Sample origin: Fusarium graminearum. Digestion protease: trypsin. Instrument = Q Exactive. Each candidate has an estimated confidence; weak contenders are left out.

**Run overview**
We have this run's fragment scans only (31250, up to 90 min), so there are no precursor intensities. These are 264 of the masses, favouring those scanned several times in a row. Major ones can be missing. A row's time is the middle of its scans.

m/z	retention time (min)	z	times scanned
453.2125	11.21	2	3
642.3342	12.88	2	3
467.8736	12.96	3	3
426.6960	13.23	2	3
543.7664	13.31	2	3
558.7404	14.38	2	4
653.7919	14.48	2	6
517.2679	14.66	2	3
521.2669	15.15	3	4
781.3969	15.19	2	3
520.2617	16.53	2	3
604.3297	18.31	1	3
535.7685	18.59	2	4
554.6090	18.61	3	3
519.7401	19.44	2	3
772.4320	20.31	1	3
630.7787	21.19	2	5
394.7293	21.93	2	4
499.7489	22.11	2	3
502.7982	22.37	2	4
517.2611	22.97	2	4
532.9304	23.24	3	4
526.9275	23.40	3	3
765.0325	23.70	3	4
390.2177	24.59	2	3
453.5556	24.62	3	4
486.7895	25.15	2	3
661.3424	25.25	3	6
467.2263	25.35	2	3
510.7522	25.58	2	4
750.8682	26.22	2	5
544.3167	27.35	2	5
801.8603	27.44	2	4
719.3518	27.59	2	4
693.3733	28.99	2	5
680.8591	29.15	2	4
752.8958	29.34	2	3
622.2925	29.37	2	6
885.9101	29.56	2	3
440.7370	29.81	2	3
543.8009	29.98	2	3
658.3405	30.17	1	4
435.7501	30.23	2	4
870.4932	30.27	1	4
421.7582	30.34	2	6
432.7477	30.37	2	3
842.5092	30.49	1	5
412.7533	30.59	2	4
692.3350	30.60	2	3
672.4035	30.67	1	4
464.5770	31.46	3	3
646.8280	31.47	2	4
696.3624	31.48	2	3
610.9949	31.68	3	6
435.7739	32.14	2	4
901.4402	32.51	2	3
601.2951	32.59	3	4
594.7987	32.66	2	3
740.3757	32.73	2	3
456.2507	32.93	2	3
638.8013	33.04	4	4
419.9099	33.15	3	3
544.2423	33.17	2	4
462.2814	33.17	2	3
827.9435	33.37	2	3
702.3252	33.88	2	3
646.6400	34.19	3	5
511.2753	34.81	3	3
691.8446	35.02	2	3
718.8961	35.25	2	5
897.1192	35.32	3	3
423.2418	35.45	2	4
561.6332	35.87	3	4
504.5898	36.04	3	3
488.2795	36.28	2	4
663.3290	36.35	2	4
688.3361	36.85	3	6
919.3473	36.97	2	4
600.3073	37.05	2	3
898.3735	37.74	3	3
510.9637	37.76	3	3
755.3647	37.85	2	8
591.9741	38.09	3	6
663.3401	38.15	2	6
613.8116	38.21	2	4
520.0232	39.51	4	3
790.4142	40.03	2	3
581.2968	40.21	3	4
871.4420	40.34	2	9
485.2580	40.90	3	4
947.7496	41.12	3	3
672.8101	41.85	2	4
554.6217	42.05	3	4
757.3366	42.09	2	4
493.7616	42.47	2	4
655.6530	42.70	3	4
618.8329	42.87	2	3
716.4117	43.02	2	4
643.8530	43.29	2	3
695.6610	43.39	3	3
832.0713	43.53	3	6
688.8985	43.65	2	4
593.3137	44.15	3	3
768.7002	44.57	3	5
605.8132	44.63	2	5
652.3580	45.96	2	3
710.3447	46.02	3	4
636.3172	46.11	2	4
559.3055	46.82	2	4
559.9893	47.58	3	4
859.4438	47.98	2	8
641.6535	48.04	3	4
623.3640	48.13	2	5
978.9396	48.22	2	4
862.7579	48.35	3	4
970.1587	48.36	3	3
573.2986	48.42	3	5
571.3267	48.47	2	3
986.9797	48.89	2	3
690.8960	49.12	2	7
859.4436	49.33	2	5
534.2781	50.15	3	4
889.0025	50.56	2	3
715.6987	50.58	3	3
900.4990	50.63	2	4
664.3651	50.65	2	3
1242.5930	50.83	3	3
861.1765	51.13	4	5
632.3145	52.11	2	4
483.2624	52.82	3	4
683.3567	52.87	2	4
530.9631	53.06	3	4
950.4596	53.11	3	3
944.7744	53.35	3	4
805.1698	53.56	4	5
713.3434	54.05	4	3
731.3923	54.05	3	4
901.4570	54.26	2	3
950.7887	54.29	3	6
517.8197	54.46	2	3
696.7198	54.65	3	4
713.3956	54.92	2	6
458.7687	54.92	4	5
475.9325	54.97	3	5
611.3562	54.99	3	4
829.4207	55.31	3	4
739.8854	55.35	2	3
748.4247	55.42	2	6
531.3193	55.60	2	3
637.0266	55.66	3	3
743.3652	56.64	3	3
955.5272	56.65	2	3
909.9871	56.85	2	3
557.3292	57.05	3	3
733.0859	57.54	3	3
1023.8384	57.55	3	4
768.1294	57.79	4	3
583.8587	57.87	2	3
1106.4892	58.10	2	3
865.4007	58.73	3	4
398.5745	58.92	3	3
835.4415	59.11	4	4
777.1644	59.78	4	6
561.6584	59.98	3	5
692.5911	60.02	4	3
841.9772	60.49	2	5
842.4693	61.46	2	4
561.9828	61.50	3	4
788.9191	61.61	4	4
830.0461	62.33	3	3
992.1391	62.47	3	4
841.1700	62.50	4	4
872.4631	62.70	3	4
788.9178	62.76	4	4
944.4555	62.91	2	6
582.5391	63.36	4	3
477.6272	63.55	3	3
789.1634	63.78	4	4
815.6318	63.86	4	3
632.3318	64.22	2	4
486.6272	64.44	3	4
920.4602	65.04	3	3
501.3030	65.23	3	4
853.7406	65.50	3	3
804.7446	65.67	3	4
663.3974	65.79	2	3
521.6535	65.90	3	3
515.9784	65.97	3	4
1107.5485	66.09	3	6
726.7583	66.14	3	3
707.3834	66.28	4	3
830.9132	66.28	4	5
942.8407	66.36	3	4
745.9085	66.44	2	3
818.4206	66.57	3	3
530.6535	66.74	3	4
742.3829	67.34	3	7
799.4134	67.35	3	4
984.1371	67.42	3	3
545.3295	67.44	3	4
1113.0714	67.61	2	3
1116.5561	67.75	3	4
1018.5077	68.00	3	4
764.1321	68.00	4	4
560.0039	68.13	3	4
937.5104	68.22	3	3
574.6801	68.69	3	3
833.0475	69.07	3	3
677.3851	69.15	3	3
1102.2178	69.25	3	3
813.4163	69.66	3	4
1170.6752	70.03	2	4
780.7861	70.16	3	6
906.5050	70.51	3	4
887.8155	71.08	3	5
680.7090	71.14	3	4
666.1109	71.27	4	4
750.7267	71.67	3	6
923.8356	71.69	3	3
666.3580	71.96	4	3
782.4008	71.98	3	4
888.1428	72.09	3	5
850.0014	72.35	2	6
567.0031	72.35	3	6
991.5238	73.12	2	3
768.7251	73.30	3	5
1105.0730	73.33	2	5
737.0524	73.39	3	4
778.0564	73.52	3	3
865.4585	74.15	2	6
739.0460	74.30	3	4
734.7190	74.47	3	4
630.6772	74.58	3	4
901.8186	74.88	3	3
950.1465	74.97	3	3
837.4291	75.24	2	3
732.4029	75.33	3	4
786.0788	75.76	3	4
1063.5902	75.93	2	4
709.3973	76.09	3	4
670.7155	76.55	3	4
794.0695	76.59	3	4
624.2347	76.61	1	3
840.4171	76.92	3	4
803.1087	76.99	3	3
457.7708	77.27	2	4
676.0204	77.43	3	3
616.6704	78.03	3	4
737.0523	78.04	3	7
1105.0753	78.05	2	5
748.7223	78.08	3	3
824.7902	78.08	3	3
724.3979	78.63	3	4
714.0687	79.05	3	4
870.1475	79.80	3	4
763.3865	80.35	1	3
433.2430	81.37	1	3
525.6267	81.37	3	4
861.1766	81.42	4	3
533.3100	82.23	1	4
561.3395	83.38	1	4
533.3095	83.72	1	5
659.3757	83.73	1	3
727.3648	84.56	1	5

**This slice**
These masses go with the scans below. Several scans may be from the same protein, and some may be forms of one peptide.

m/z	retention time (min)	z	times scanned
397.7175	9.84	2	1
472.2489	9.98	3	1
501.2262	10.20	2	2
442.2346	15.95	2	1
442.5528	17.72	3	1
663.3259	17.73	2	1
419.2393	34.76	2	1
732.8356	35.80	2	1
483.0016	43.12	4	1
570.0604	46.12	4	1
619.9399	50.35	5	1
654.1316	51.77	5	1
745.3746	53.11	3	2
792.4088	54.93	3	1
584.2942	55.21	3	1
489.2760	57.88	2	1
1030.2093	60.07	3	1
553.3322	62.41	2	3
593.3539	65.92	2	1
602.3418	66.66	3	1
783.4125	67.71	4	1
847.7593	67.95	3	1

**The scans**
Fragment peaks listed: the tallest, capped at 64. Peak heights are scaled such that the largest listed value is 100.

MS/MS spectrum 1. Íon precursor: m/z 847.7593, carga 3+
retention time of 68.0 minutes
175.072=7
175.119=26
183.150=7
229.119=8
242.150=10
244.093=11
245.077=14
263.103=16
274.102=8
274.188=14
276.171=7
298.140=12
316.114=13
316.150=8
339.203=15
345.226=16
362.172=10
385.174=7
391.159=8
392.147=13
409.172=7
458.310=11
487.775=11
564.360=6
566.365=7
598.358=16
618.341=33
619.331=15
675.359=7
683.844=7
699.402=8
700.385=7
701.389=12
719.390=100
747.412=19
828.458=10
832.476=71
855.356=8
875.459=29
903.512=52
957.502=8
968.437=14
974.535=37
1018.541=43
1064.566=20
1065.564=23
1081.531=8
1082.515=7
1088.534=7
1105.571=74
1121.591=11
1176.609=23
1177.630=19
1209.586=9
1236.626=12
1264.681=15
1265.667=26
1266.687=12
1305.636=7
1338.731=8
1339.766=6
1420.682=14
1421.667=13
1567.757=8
Possible identities:
* SSSFKPIQVFDEASDAITC(cam)LAVR [0.99]
Fragment assignments: 175.072 = b2; 175.119 = y1; 242.150 = internal IQ; 244.093 = b3-H2O; 245.077 = internal DE; 263.103 = internal FD; 274.102 = internal ASD; 274.188 = y2; 276.171 = internal FK; 316.114 = internal DEA; 339.203 = internal PIQ; 345.226 = y3; 362.172 = internal VFD; 391.159 = b4-H2O; 392.147 = internal FDE; 409.172 = b4; 458.310 = y4; 487.775 = b9(2+); 618.341 = y5; 719.390 = y6; 747.412 = b7; 832.476 = y7; 875.459 = b8; 903.512 = y8; 957.502 = b9-NH3; 974.535 = b9; 1018.541 = y9; 1088.534 = y10-NH3; 1105.571 = y10; 1121.591 = b10; 1176.609 = y11; 1236.626 = b11; 1420.682 = y13; 1567.757 = y14

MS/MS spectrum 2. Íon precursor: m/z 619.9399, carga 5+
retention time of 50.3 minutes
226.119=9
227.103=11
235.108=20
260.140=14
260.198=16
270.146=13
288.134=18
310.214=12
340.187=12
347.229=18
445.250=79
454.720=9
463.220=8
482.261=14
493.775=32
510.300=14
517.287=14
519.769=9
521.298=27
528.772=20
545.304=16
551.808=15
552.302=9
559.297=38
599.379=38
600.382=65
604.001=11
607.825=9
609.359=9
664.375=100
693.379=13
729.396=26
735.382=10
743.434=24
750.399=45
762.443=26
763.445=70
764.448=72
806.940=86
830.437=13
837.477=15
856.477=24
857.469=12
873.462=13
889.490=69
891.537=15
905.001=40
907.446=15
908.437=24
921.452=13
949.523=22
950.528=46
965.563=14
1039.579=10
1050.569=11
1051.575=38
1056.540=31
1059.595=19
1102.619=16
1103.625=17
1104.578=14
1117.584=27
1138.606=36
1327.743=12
Possible identities:
* VAPVIALSHGGGPMPVLGDPQHKDIVYSLK [0.90]
Fragment assignments: 260.198 = y2; 310.214 = internal PVI; 347.229 = y3; 482.261 = internal PVLGD; 510.300 = y4; 521.298 = b12-H2O(2+); 551.808 = y9(2+); 609.359 = y5; 664.375 = y11(2+); 750.399 = y13(2+); 806.940 = y14(2+); 837.477 = y7; 856.477 = y15(2+); 905.001 = y16(2+); 965.563 = y8; 1059.595 = b12; 1102.619 = y9; 1103.625 = y9 13C; 1104.578 = y21(2+); 1327.743 = y11

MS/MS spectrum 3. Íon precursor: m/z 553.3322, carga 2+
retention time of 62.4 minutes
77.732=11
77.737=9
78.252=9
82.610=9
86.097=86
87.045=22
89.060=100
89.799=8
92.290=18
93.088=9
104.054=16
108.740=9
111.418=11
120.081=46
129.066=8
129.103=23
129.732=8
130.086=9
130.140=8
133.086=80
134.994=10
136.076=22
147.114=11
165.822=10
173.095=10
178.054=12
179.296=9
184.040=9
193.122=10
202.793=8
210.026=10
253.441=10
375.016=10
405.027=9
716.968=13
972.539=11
Possible identities: no reliable match

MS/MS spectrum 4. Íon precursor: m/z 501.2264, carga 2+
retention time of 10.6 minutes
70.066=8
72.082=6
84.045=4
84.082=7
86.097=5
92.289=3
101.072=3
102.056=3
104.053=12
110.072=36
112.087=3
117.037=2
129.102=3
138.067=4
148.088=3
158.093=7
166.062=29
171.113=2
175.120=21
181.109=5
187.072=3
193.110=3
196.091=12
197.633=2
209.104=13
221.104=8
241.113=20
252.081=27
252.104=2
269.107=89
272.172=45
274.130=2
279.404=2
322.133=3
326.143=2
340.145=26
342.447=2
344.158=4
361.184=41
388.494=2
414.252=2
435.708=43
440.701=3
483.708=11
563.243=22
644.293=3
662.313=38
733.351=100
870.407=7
Possible identities:
* MHAVSDGER [0.99]
Fragment assignments: 72.082 = Imm-V; 84.045 = Imm-E-H2O; 102.056 = Imm-E; 104.053 = Imm-M; 110.072 = Imm-H; 112.087 = Imm-R-NH3; 158.093 = y1-NH3; 171.113 = internal AV; 175.120 = y1; 181.109 = internal HA-CO; 187.072 = internal GE; 209.104 = internal HA; 241.113 = a2; 269.107 = b2; 322.133 = b3-H2O; 340.145 = b3; 344.158 = y3-NH3; 361.184 = y3; 435.708 = y8(2+); 563.243 = y5; 662.313 = y6; 733.351 = y7; 870.407 = y8

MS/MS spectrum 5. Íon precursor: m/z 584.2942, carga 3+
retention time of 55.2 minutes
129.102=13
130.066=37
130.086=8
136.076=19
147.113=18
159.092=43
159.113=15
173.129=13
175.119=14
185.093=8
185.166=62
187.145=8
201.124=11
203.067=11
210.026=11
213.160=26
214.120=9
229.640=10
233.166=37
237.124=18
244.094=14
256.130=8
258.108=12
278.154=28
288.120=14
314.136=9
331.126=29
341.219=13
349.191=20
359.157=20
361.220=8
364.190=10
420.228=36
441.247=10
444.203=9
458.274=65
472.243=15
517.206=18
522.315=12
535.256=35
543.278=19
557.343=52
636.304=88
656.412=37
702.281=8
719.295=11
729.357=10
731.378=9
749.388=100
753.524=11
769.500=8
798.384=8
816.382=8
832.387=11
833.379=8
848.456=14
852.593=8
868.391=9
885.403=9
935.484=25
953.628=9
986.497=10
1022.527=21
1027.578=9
Possible identities:
* VLSDQWSSVLTDAAMK [0.99]
Fragment assignments: 129.102 = y1-H2O; 130.086 = y1-NH3; 147.113 = y1; 159.092 = Imm-W; 173.129 = internal LS-CO; 185.166 = a2; 201.124 = internal LS; 203.067 = internal SD; 213.160 = b2; 244.094 = internal DQ; 258.108 = internal DAA; 278.154 = y2; 288.120 = internal TDA; 331.126 = internal SDQ; 349.191 = y3; 359.157 = internal TDAA; 420.228 = y4; 517.206 = internal SDQW; 535.256 = y5; 543.278 = b5; 636.304 = y6; 729.357 = b6; 731.378 = y7-H2O; 749.388 = y7; 798.384 = b7-H2O; 816.382 = b7; 848.456 = y8; 885.403 = b8-H2O; 935.484 = y9; 1022.527 = y10

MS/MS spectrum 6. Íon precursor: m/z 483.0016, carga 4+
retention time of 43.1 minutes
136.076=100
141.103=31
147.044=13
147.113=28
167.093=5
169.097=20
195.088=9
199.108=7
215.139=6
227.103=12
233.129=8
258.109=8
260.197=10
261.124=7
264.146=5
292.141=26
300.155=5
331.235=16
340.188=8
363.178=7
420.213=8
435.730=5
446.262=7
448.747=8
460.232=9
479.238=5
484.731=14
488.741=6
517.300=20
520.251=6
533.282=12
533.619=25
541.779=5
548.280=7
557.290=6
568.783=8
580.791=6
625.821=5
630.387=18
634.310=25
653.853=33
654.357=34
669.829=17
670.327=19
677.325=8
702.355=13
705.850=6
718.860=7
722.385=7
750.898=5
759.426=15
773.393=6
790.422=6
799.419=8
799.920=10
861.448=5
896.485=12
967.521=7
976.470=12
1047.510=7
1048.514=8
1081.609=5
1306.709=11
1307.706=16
Possible identities:
* YPAPGHPEIAHEIADALK [0.99]
Fragment assignments: 136.076 = Imm-Y; 141.103 = internal PA-CO; 147.113 = y1; 167.093 = internal GH-CO; 169.097 = internal PA; 195.088 = internal GH; 199.108 = internal PE-CO; 227.103 = internal PE; 233.129 = a2; 258.109 = internal ADA; 260.197 = y2; 261.124 = b2; 292.141 = internal PGH; 300.155 = internal IAD; 331.235 = y3; 340.188 = internal PEI; 363.178 = internal APGH; 446.262 = y4; 448.747 = y8(2+); 460.232 = internal PAPGH; 517.300 = y5; 533.282 = y15(3+); 548.280 = internal PEIAH; 630.387 = y6; 653.853 = y12(2+); 654.357 = y12(2+) 13C; 677.325 = internal PEIAHE; 722.385 = y13(2+); 750.898 = y14(2+); 759.426 = y7; 790.422 = y15-H2O(2+); 799.419 = y15(2+); 799.920 = y15(2+) 13C; 896.485 = y8; 967.521 = y9; 1306.709 = y12; 1307.706 = y12 13C

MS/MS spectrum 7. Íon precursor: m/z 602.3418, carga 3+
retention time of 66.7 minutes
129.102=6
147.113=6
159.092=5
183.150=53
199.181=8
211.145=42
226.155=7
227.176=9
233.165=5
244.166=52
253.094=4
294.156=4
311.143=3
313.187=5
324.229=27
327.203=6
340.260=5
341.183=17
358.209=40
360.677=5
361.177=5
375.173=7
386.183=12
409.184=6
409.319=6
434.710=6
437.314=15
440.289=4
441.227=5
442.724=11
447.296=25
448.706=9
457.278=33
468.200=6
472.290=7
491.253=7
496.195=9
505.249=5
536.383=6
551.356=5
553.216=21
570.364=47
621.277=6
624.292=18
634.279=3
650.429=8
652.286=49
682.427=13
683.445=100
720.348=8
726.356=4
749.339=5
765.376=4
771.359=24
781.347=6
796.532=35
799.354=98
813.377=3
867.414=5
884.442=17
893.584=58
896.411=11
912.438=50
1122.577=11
Possible identities:
* GWDHGVFIPLLLVNPK [0.99]
Fragment assignments: 129.102 = y1-H2O; 147.113 = y1; 159.092 = Imm-W; 183.150 = internal IP-CO; 199.181 = internal LL-CO; 211.145 = internal IP; 226.155 = y2-H2O; 227.176 = internal LL; 244.166 = y2; 253.094 = internal DH; 294.156 = internal HGV; 324.229 = internal IPL; 327.203 = internal LVN; 340.260 = internal LLL; 341.183 = y3-NH3; 358.209 = y3; 409.184 = internal DHGV; 437.314 = internal IPLL; 440.289 = internal LLVN; 441.227 = internal HGVF; 447.296 = y8(2+); 457.278 = y4; 468.200 = a4; 496.195 = b4; 505.249 = b9(2+); 536.383 = internal PLLLV; 553.216 = b5; 570.364 = y5; 624.292 = a6; 634.279 = b6-H2O; 650.429 = internal PLLLVN; 652.286 = b6; 683.445 = y6; 771.359 = a7; 781.347 = b7-H2O; 796.532 = y7; 799.354 = b7; 884.442 = a8; 893.584 = y8; 912.438 = b8; 1122.577 = b10

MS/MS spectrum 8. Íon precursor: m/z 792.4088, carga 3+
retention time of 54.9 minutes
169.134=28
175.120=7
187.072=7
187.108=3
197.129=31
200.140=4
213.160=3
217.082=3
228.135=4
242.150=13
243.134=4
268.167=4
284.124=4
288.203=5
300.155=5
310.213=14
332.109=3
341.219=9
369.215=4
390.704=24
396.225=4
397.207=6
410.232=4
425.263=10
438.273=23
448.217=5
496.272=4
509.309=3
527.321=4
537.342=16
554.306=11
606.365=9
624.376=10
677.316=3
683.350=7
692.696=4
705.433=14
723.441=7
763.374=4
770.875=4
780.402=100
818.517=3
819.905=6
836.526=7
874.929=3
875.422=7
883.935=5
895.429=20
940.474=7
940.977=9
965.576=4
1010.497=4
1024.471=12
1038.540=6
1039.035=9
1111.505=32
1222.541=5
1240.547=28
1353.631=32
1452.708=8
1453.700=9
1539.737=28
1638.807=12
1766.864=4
Possible identities:
* ADIPVIQVSVLESEDPEEHLR [0.99]
Fragment assignments: 169.134 = internal PV-CO; 175.120 = y1; 187.072 = b2; 187.108 = internal VS; 197.129 = internal PV; 200.140 = internal QV-CO; 213.160 = internal VI; 217.082 = internal ES; 228.135 = internal QV; 242.150 = internal IQ; 243.134 = internal LE; 288.203 = y2; 300.155 = b3; 310.213 = internal IPV; 332.109 = internal SED; 341.219 = internal VIQ; 369.215 = a4; 390.704 = y6(2+); 397.207 = b4; 425.263 = y3; 438.273 = internal PVIQ; 448.217 = y7(2+); 496.272 = b5; 537.342 = internal PVIQV; 554.306 = y4; 624.376 = internal PVIQVS; 677.316 = y11(2+); 683.350 = y5; 692.696 = y18(3+); 763.374 = y6-NH3; 780.402 = y6; 819.905 = y14(2+); 874.929 = y15-H2O(2+); 875.422 = y15-NH3(2+); 883.935 = y15(2+); 895.429 = y7; 940.474 = y16(2+); 940.977 = y16(2+) 13C; 1024.471 = y8; 1038.540 = y18(2+); 1039.035 = y18(2+) 13C; 1111.505 = y9; 1222.541 = y10-H2O; 1240.547 = y10; 1353.631 = y11; 1452.708 = y12; 1453.700 = y12 13C; 1539.737 = y13; 1638.807 = y14; 1766.864 = y15

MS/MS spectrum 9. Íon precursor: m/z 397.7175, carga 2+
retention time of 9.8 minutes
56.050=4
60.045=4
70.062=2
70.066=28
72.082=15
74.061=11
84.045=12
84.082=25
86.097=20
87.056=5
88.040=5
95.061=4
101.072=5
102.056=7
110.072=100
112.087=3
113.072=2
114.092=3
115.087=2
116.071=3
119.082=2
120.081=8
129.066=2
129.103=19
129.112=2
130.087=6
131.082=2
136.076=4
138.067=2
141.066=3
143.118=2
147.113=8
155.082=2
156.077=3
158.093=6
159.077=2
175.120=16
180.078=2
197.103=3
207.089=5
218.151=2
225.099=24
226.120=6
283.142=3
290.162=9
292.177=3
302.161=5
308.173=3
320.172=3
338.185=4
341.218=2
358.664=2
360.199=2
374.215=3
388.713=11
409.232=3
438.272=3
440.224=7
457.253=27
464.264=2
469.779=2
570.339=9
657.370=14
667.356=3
Possible identities:
* HSIPQGR [0.99]
Fragment assignments: 60.045 = Imm-S; 70.066 = Imm-P; 84.045 = Imm-Q-NH3; 86.097 = Imm-L/I; 101.072 = Imm-Q; 110.072 = Imm-H; 112.087 = Imm-R-NH3; 129.112 = Imm-R; 158.093 = y1-NH3; 175.120 = y1; 197.103 = a2; 207.089 = b2-H2O; 225.099 = b2; 226.120 = internal PQ; 283.142 = internal PQG; 320.172 = b3-H2O; 338.185 = b3; 360.199 = y3; 388.713 = precursor-H2O(2+); 440.224 = y4-NH3; 457.253 = y4; 570.339 = y5; 657.370 = y6

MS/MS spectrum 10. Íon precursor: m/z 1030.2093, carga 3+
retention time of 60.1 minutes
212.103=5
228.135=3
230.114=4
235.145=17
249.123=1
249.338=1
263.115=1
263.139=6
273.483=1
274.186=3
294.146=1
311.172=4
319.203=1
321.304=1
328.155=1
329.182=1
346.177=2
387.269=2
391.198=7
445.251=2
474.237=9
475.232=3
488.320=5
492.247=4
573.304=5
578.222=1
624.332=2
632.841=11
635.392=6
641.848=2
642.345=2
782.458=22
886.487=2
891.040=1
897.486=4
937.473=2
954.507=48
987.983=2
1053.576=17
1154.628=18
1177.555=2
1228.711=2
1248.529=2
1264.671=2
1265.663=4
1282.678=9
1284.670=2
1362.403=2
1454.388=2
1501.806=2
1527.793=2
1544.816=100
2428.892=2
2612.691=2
Possible identities: unassigned

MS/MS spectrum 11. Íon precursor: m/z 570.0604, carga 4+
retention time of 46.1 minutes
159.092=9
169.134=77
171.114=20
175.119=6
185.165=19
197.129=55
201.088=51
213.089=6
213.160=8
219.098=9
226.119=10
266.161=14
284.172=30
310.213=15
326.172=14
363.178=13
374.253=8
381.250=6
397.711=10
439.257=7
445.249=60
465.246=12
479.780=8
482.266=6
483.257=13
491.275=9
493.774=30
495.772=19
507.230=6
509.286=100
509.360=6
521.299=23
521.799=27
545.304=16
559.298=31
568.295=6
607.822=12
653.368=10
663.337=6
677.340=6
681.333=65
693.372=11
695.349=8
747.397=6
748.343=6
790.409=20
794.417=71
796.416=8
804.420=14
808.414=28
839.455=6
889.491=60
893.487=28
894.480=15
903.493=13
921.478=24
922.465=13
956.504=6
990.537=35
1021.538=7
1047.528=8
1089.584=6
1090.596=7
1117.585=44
Against scan 2, this peptide measures about 818.45 Da lighter. Moved by the same mass, divided by the ion's charge: that scan's y9 to 284.172 (y2 here), y11 to 509.286 (y4 here), y14(2+) to 397.711 (y7(2+) here), y16(2+) to 495.772 (y9(2+) here), y21(2+) to 695.349 (y14(2+) here).
Possible identities:
* VAPVIALSHGGGPMPVLGDPQHK [0.90]
Fragment assignments: 171.114 = b2; 266.161 = y2-H2O; 284.172 = y2; 310.213 = internal PVI; 363.178 = internal PQH; 381.250 = internal APVI; 397.711 = y7(2+); 491.275 = y4-H2O; 495.772 = y9(2+); 509.286 = y4; 521.299 = b12-H2O(2+); 521.799 = b12-H2O(2+) 13C; 681.333 = y6; 695.349 = y14(2+); 794.417 = y7; 893.487 = y8; 990.537 = y9; 1089.584 = y22(2+)

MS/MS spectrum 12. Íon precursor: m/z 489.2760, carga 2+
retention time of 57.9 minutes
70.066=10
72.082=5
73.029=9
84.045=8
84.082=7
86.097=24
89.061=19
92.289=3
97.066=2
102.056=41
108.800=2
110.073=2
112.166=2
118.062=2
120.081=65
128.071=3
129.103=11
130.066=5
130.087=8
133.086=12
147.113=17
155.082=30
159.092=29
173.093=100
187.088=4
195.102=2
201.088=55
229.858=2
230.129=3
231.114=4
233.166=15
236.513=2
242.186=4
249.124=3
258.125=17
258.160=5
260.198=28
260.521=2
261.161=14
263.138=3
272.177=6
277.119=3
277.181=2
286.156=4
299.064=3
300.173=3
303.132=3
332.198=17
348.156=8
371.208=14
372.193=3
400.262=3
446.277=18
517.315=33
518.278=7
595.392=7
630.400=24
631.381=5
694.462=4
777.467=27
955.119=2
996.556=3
Possible identities:
* AEFLAWLK [0.99]
Fragment assignments: 84.045 = Imm-E-H2O; 84.082 = Imm-K-NH3; 86.097 = Imm-L/I; 102.056 = Imm-E; 120.081 = Imm-F; 129.103 = y1-H2O; 130.087 = y1-NH3; 147.113 = y1; 159.092 = Imm-W; 173.093 = a2; 201.088 = b2; 230.129 = internal AW-CO; 233.166 = internal FL-CO; 242.186 = y2-H2O; 249.124 = internal EF-CO; 258.125 = internal AW; 260.198 = y2; 261.161 = internal FL; 272.177 = internal WL-CO; 277.119 = internal EF; 300.173 = internal WL; 332.198 = internal FLA; 348.156 = b3; 371.208 = internal LAW; 446.277 = y3; 517.315 = y4; 518.278 = internal FLAW; 630.400 = y5; 777.467 = y6

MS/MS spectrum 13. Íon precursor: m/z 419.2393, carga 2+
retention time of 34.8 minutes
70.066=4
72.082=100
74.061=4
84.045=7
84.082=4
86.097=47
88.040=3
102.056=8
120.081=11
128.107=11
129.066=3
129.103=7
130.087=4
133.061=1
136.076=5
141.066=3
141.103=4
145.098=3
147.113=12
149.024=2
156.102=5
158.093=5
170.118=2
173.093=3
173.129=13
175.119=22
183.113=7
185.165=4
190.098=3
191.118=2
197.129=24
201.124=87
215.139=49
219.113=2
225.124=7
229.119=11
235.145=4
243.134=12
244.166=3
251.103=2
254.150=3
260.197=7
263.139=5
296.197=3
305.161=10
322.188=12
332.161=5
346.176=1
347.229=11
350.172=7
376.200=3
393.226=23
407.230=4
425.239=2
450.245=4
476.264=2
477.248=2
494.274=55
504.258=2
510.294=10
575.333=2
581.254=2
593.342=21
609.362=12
Relative to scan 2, the neutral mass is about 2258.20 Da lighter. Recurring here: scan 2's y2, y3, y4 and y5.
Possible identities:
* DIVYSLK [0.95]
Fragment assignments: 72.082 = Imm-V; 84.082 = Imm-K-NH3; 86.097 = Imm-L/I; 88.040 = a1; 129.103 = y1-H2O; 130.087 = y1-NH3; 136.076 = Imm-Y; 147.113 = y1; 201.124 = a2; 229.119 = b2; 235.145 = internal VY-CO; 251.103 = internal YS; 260.197 = y2; 263.139 = internal VY; 332.161 = internal VYS-H2O; 347.229 = y3; 350.172 = internal VYS; 510.294 = y4; 609.362 = y5

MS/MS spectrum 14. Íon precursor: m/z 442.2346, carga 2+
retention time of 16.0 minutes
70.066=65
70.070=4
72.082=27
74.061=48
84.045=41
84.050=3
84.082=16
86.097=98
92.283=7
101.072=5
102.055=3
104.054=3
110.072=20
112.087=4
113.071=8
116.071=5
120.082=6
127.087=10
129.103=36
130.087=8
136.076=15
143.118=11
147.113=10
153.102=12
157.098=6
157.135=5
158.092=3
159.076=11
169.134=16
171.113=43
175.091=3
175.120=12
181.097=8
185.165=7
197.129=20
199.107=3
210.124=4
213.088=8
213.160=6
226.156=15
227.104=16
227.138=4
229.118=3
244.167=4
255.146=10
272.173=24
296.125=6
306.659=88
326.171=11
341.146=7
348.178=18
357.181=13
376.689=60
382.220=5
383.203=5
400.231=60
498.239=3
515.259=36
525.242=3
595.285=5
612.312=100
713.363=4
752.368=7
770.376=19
Possible identities:
* LGTPDQPR [0.99]
Fragment assignments: 70.066 = Imm-P; 74.061 = Imm-T; 84.045 = Imm-Q-NH3; 86.097 = Imm-L/I; 101.072 = Imm-Q; 112.087 = Imm-R-NH3; 143.118 = a2; 153.102 = b2-H2O; 158.092 = y1-NH3; 159.076 = internal GT; 171.113 = b2; 175.120 = y1; 181.097 = internal TP-H2O; 199.107 = internal TP; 213.088 = internal PD; 244.167 = a3; 255.146 = y2-NH3; 272.173 = y2; 306.659 = y5(2+); 341.146 = internal PDQ; 348.178 = y6-H2O(2+); 357.181 = y6(2+); 376.689 = y7-H2O(2+); 382.220 = y3-H2O; 383.203 = y3-NH3; 400.231 = y3; 515.259 = y4; 595.285 = y5-NH3; 612.312 = y5; 713.363 = y6; 752.368 = y7-H2O; 770.376 = y7

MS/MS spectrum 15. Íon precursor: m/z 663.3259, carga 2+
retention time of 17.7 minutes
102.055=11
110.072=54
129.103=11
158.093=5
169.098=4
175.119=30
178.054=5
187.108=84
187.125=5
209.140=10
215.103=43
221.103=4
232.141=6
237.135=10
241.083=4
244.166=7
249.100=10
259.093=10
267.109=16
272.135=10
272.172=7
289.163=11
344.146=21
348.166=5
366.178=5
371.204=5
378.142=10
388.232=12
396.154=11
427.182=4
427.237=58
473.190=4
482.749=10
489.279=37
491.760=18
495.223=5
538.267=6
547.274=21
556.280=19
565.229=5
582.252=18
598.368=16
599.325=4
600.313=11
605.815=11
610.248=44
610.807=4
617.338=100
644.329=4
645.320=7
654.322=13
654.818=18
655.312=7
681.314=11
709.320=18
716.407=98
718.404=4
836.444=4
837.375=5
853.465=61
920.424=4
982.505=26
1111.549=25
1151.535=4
Possible identities:
* DVEEHVQTVNR [0.99]
Fragment assignments: 102.055 = Imm-E; 110.072 = Imm-H; 158.093 = y1-NH3; 175.119 = y1; 187.108 = a2; 209.140 = internal HV-CO; 215.103 = b2; 237.135 = internal HV; 241.083 = internal EE-H2O; 249.100 = internal EH-H2O; 259.093 = internal EE; 267.109 = internal EH; 272.135 = y2-NH3; 289.163 = y2; 344.146 = b3; 348.166 = internal EHV-H2O; 366.178 = internal EHV; 371.204 = y3-NH3; 378.142 = internal EEH-H2O; 388.232 = y3; 396.154 = internal EEH; 427.237 = y7(2+); 473.190 = b4; 482.749 = y8-H2O(2+); 489.279 = y4; 491.760 = y8(2+); 495.223 = internal VEEH; 547.274 = y9-H2O(2+); 556.280 = y9(2+); 582.252 = a5; 599.325 = y5-H2O; 600.313 = y5-NH3; 605.815 = y10(2+); 610.248 = b5; 617.338 = y5; 654.322 = precursor-H2O(2+); 654.818 = precursor-NH3(2+); 709.320 = b6; 716.407 = y6; 836.444 = y7-NH3; 837.375 = b7; 853.465 = y7; 982.505 = y8; 1111.549 = y9; 1151.535 = b10

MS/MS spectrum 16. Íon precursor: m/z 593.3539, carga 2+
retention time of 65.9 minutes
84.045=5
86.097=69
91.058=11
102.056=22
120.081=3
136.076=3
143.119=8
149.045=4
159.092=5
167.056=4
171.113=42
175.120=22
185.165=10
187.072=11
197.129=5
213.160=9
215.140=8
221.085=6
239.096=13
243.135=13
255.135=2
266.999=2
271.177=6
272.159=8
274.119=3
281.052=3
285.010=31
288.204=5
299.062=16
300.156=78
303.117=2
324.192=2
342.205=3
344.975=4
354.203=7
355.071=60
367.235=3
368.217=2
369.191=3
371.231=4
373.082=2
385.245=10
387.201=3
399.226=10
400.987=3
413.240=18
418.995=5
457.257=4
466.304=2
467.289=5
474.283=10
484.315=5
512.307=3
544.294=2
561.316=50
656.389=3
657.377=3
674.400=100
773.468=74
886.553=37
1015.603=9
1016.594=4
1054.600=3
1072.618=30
Possible identities:
* LGELVLSWLR [0.99]
Fragment assignments: 84.045 = Imm-E-H2O; 86.097 = Imm-L/I; 102.056 = Imm-E; 143.119 = a2; 159.092 = Imm-W; 171.113 = b2; 175.120 = y1; 185.165 = internal LV-CO; 187.072 = internal GE; 213.160 = internal LV; 215.140 = internal EL-CO; 243.135 = internal EL; 271.177 = y2-NH3; 272.159 = a3; 274.119 = internal SW; 288.204 = y2; 300.156 = b3; 324.192 = internal ELV-H2O; 342.205 = internal ELV; 369.191 = internal LSW-H2O; 385.245 = a4; 387.201 = internal LSW; 399.226 = internal GELV; 413.240 = b4; 457.257 = y3-NH3; 474.283 = y3; 484.315 = a5; 512.307 = b5; 544.294 = y4-NH3; 561.316 = y4; 656.389 = y5-H2O; 657.377 = y5-NH3; 674.400 = y5; 773.468 = y6; 886.553 = y7; 1015.603 = y8; 1054.600 = y9-H2O; 1072.618 = y9

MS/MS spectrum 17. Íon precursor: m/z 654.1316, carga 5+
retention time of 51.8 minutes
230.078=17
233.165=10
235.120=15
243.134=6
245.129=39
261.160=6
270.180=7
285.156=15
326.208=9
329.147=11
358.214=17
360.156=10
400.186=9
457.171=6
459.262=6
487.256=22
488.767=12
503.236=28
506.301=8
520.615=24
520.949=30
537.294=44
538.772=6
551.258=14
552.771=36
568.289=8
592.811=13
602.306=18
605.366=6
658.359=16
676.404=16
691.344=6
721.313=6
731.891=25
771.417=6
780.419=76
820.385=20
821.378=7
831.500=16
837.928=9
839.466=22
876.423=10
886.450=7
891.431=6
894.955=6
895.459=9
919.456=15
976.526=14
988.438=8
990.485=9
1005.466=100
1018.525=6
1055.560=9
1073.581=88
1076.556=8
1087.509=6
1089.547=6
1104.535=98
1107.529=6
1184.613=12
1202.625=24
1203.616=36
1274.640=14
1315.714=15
Possible identities: no reliable match

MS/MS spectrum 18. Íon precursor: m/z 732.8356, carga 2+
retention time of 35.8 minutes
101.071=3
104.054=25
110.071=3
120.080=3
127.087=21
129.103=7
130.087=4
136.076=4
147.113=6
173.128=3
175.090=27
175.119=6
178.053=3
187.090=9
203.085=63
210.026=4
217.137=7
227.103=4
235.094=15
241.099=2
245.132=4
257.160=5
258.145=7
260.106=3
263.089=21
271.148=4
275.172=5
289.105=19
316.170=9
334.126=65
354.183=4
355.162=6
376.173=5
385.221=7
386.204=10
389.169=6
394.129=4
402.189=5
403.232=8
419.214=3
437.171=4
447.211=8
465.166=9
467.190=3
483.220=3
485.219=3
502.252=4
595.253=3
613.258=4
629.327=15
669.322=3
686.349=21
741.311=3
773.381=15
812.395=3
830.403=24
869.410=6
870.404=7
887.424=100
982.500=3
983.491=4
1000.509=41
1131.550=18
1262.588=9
Possible identities:
* AMMMLGGSGPEQQK [0.99]
Fragment assignments: 101.071 = Imm-Q; 104.054 = Imm-M; 129.103 = y1-H2O; 130.087 = y1-NH3; 147.113 = y1; 175.090 = a2; 203.085 = b2; 217.137 = internal ML-CO; 227.103 = internal PE; 235.094 = internal MM-CO; 245.132 = internal ML; 257.160 = y2-H2O; 258.145 = y2-NH3; 263.089 = internal MM; 275.172 = y2; 334.126 = b3; 355.162 = internal PEQ; 376.173 = internal MML; 385.221 = y3-H2O; 386.204 = y3-NH3; 394.129 = internal MMM; 403.232 = y3; 437.171 = a4; 465.166 = b4; 483.220 = internal PEQQ; 629.327 = y5; 669.322 = y6-NH3; 686.349 = y6; 773.381 = y7; 812.395 = y8-H2O; 830.403 = y8; 869.410 = y9-H2O; 870.404 = y9-NH3; 887.424 = y9; 982.500 = y10-H2O; 983.491 = y10-NH3; 1000.509 = y10; 1131.550 = y11; 1262.588 = y12

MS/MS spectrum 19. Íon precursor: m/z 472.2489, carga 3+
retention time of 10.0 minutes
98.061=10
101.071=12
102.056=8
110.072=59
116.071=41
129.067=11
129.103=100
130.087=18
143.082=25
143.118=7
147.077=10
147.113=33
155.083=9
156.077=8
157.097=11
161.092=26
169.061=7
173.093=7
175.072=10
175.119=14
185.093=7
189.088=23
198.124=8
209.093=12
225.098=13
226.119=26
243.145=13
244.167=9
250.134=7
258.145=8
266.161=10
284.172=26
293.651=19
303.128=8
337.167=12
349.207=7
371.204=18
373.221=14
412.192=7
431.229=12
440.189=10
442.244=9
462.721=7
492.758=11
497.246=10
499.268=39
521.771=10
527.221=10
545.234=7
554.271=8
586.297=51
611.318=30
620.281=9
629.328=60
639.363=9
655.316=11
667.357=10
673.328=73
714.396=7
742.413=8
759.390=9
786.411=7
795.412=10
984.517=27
Possible identities:
* STNKPTISSGASHK [0.99]
Fragment assignments: 101.071 = internal GA-CO; 110.072 = Imm-H; 129.067 = internal GA; 129.103 = y1-H2O; 130.087 = y1-NH3; 147.077 = internal SS-CO; 147.113 = y1; 161.092 = a2; 175.072 = internal SS; 189.088 = b2; 225.098 = internal SH; 243.145 = internal NK; 250.134 = y5(2+); 266.161 = y2-H2O; 284.172 = y2; 293.651 = y6(2+); 303.128 = b3; 337.167 = y7(2+); 371.204 = y3; 431.229 = b4; 442.244 = y4; 492.758 = y10(2+); 499.268 = y5; 586.297 = y6; 611.318 = b6-H2O; 629.328 = b6; 655.316 = y7-H2O; 673.328 = y7; 742.413 = b7; 786.411 = y8; 984.517 = y10

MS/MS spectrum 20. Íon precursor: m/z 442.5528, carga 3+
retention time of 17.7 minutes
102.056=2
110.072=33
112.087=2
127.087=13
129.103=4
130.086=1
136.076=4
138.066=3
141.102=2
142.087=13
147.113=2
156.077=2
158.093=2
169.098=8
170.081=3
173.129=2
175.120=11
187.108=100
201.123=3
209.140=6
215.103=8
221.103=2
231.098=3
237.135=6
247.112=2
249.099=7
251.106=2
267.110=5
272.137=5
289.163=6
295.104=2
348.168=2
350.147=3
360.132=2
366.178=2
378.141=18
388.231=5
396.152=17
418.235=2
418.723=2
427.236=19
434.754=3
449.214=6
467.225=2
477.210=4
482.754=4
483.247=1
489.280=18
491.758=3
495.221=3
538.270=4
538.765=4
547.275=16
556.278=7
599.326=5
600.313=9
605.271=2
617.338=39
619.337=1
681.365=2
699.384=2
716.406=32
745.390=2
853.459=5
The same neutral mass as scan 15, at another charge and at about the same time. Shared peaks include that scan's y3, y4, y5, y6, y7, y7(2+), y8(2+) and y9(2+).
Possible identities:
* DVEEHVQTVNR [0.99]
Fragment assignments: 102.056 = Imm-E; 110.072 = Imm-H; 112.087 = Imm-R-NH3; 158.093 = y1-NH3; 173.129 = internal TV-CO; 175.120 = y1; 187.108 = a2; 201.123 = internal TV; 209.140 = internal HV-CO; 215.103 = b2; 237.135 = internal HV; 249.099 = internal EH-H2O; 267.110 = internal EH; 272.137 = y2-NH3; 289.163 = y2; 348.168 = internal EHV-H2O; 366.178 = internal EHV; 378.141 = internal EEH-H2O; 388.231 = y3; 396.152 = internal EEH; 418.235 = y7-H2O(2+); 418.723 = y7-NH3(2+); 427.236 = y7(2+); 482.754 = y8-H2O(2+); 483.247 = y8-NH3(2+); 489.280 = y4; 491.758 = y8(2+); 495.221 = internal VEEH; 547.275 = y9-H2O(2+); 556.278 = y9(2+); 599.326 = y5-H2O; 600.313 = y5-NH3; 617.338 = y5; 699.384 = y6-NH3; 716.406 = y6; 853.459 = y7

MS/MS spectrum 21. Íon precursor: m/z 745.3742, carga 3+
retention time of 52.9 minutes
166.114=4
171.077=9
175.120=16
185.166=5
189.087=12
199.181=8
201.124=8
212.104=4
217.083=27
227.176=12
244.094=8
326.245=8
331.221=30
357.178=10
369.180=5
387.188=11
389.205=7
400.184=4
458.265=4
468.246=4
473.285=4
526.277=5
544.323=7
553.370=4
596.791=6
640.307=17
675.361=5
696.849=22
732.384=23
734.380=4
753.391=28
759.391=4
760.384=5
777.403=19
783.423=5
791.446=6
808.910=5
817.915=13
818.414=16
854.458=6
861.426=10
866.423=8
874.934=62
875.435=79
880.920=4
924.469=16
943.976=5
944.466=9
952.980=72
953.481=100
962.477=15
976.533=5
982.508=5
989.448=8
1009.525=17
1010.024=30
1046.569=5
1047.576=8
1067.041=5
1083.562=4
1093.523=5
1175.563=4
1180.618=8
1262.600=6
Possible identities:
* TDIGVNELLSSVGGDAYPDRR [0.99]
Fragment assignments: 166.114 = y2(2+); 175.120 = y1; 189.087 = a2; 199.181 = internal LL-CO; 201.124 = internal LS; 217.083 = b2; 227.176 = internal LL; 244.094 = internal NE; 331.221 = y2; 357.178 = internal NEL; 369.180 = b4-H2O; 387.188 = b4; 389.205 = y6(2+); 400.184 = internal GVNE; 468.246 = b5-H2O; 526.277 = y4-NH3; 596.791 = y11(2+); 640.307 = y12(2+); 696.849 = y13(2+); 753.391 = y14(2+); 759.391 = y6-H2O; 760.384 = y6-NH3; 777.403 = y6; 808.910 = y15-H2O(2+); 817.915 = y15(2+); 818.414 = y15(2+) 13C; 866.423 = y16-NH3(2+); 874.934 = y16(2+); 875.435 = y16(2+) 13C; 924.469 = y17(2+); 943.976 = y18-H2O(2+); 944.466 = y18-NH3(2+); 952.980 = y18(2+); 953.481 = y18(2+) 13C; 989.448 = y9-NH3; 1009.525 = y19(2+); 1010.024 = y19(2+) 13C; 1067.041 = y20(2+)

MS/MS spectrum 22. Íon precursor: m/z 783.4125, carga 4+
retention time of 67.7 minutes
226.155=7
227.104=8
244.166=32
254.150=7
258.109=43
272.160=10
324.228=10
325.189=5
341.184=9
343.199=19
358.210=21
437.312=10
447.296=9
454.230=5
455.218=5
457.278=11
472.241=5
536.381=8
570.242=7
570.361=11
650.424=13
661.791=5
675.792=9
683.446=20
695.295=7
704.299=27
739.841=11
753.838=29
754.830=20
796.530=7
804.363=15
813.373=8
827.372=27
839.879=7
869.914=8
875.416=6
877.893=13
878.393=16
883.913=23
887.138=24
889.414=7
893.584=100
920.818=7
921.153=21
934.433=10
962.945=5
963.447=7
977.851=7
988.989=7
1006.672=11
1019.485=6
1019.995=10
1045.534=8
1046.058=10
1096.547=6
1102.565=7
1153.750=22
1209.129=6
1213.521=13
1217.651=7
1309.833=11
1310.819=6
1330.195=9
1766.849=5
Against scan 7, this peptide measures about 1325.62 Da heavier. The peaks in common include that scan's y2, y3, y4, y5, y6, y7, y8 and y8(2+).
Possible identities:
* AEGLTPELDDERGWDHGVFIPLLLVNPK [0.90]
Fragment assignments: 226.155 = y2-H2O; 227.104 = internal PE; 244.166 = y2; 254.150 = internal GLT-H2O; 258.109 = b3; 272.160 = internal GLT; 324.228 = internal IPL; 341.184 = y3-NH3; 358.210 = y3; 437.312 = internal IPLL; 447.296 = y8(2+); 454.230 = b5-H2O; 455.218 = internal PELD; 457.278 = y4; 472.241 = b5; 536.381 = internal PLLLV; 570.242 = internal PELDD; 570.361 = y5; 650.424 = internal PLLLVN; 683.446 = y6; 796.530 = y7; 887.138 = y23(3+); 893.584 = y8; 920.818 = y24(3+); 921.153 = y24(3+) 13C; 1006.672 = y9; 1309.833 = y12; 1330.195 = y23(2+)

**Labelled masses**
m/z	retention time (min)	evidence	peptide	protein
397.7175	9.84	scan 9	HSIPQGR	WD repeat domain-containing protein 83 (A0A9N8WU54)
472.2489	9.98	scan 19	STNKPTISSGASHK	Extradiol ring-cleavage dioxygenase class III enzyme subunit B domain-containing protein (A0A2H3HS45)
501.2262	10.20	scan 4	MHAVSDGER	ABC transporter domain-containing protein (A0A2H3HE06)
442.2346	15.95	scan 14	LGTPDQPR	Extradiol ring-cleavage dioxygenase class III enzyme subunit B domain-containing protein (A0A2H3HS45)
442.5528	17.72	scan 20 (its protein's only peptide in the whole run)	DVEEHVQTVNR	Ribosomal RNA-processing protein 17 (A0A2H3HCQ6) (rests on one peptide)
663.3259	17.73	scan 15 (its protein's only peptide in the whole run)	DVEEHVQTVNR	Ribosomal RNA-processing protein 17 (A0A2H3HCQ6) (rests on one peptide)
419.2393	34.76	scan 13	DIVYSLK	Extradiol ring-cleavage dioxygenase class III enzyme subunit B domain-containing protein (A0A2H3HS45)
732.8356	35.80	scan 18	AMMMLGGSGPEQQK	Extradiol ring-cleavage dioxygenase class III enzyme subunit B domain-containing protein (A0A2H3HS45)
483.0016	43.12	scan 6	YPAPGHPEIAHEIADALK	Extradiol ring-cleavage dioxygenase class III enzyme subunit B domain-containing protein (A0A2H3HS45)
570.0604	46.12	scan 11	VAPVIALSHGGGPMPVLGDPQHK	Extradiol ring-cleavage dioxygenase class III enzyme subunit B domain-containing protein (A0A2H3HS45)
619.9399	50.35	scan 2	VAPVIALSHGGGPMPVLGDPQHKDIVYSLK	Extradiol ring-cleavage dioxygenase class III enzyme subunit B domain-containing protein (A0A2H3HS45)
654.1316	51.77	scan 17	no label	-
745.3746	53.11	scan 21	TDIGVNELLSSVGGDAYPDRR	ABC transporter domain-containing protein (A0A2H3HE06)
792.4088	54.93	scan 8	ADIPVIQVSVLESEDPEEHLR	Extradiol ring-cleavage dioxygenase class III enzyme subunit B domain-containing protein (A0A2H3HS45)
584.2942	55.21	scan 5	VLSDQWSSVLTDAAMK	Extradiol ring-cleavage dioxygenase class III enzyme subunit B domain-containing protein (A0A2H3HS45)
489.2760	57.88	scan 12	AEFLAWLK	ABC transporter domain-containing protein (A0A2H3HE06)
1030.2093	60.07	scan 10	no label	-
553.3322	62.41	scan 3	no label	-
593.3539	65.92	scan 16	LGELVLSWLR	ABC transporter domain-containing protein (A0A2H3HE06)
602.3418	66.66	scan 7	GWDHGVFIPLLLVNPK	Extradiol ring-cleavage dioxygenase class III enzyme subunit B domain-containing protein (A0A2H3HS45)
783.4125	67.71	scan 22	AEGLTPELDDERGWDHGVFIPLLLVNPK	Extradiol ring-cleavage dioxygenase class III enzyme subunit B domain-containing protein (A0A2H3HS45)
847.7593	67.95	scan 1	SSSFKPIQVFDEASDAITC(cam)LAVR	WD repeat domain-containing protein 83 (A0A9N8WU54)

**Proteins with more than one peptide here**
- Scans 1 and 9: 2 peptides of WD repeat domain-containing protein 83 (MDCFG202_LOCUS342184, A0A9N8WU54, Gibberella zeae). These scans cover residues 113-119 and 206-228 of its 408 residues.
- Scans 2, 5, 6, 7, 8, 11, 13, 14, 18, 19 and 22: 11 peptides of Extradiol ring-cleavage dioxygenase class III enzyme subunit B domain-containing protein (FUG_LOCUS477664, A0A2H3HS45, Gibberella zeae). These scans cover residues 4-33, 42-49, 59-72, 89-155, 183-196 and 200-215 of its 287 residues.
- Scans 4, 12, 16 and 21: 4 peptides of ABC transporter domain-containing protein (FUG_LOCUS122212, A0A2H3HE06, Gibberella zeae). These scans cover residues 97-117, 132-140, 171-178 and 238-247 of its 287 residues.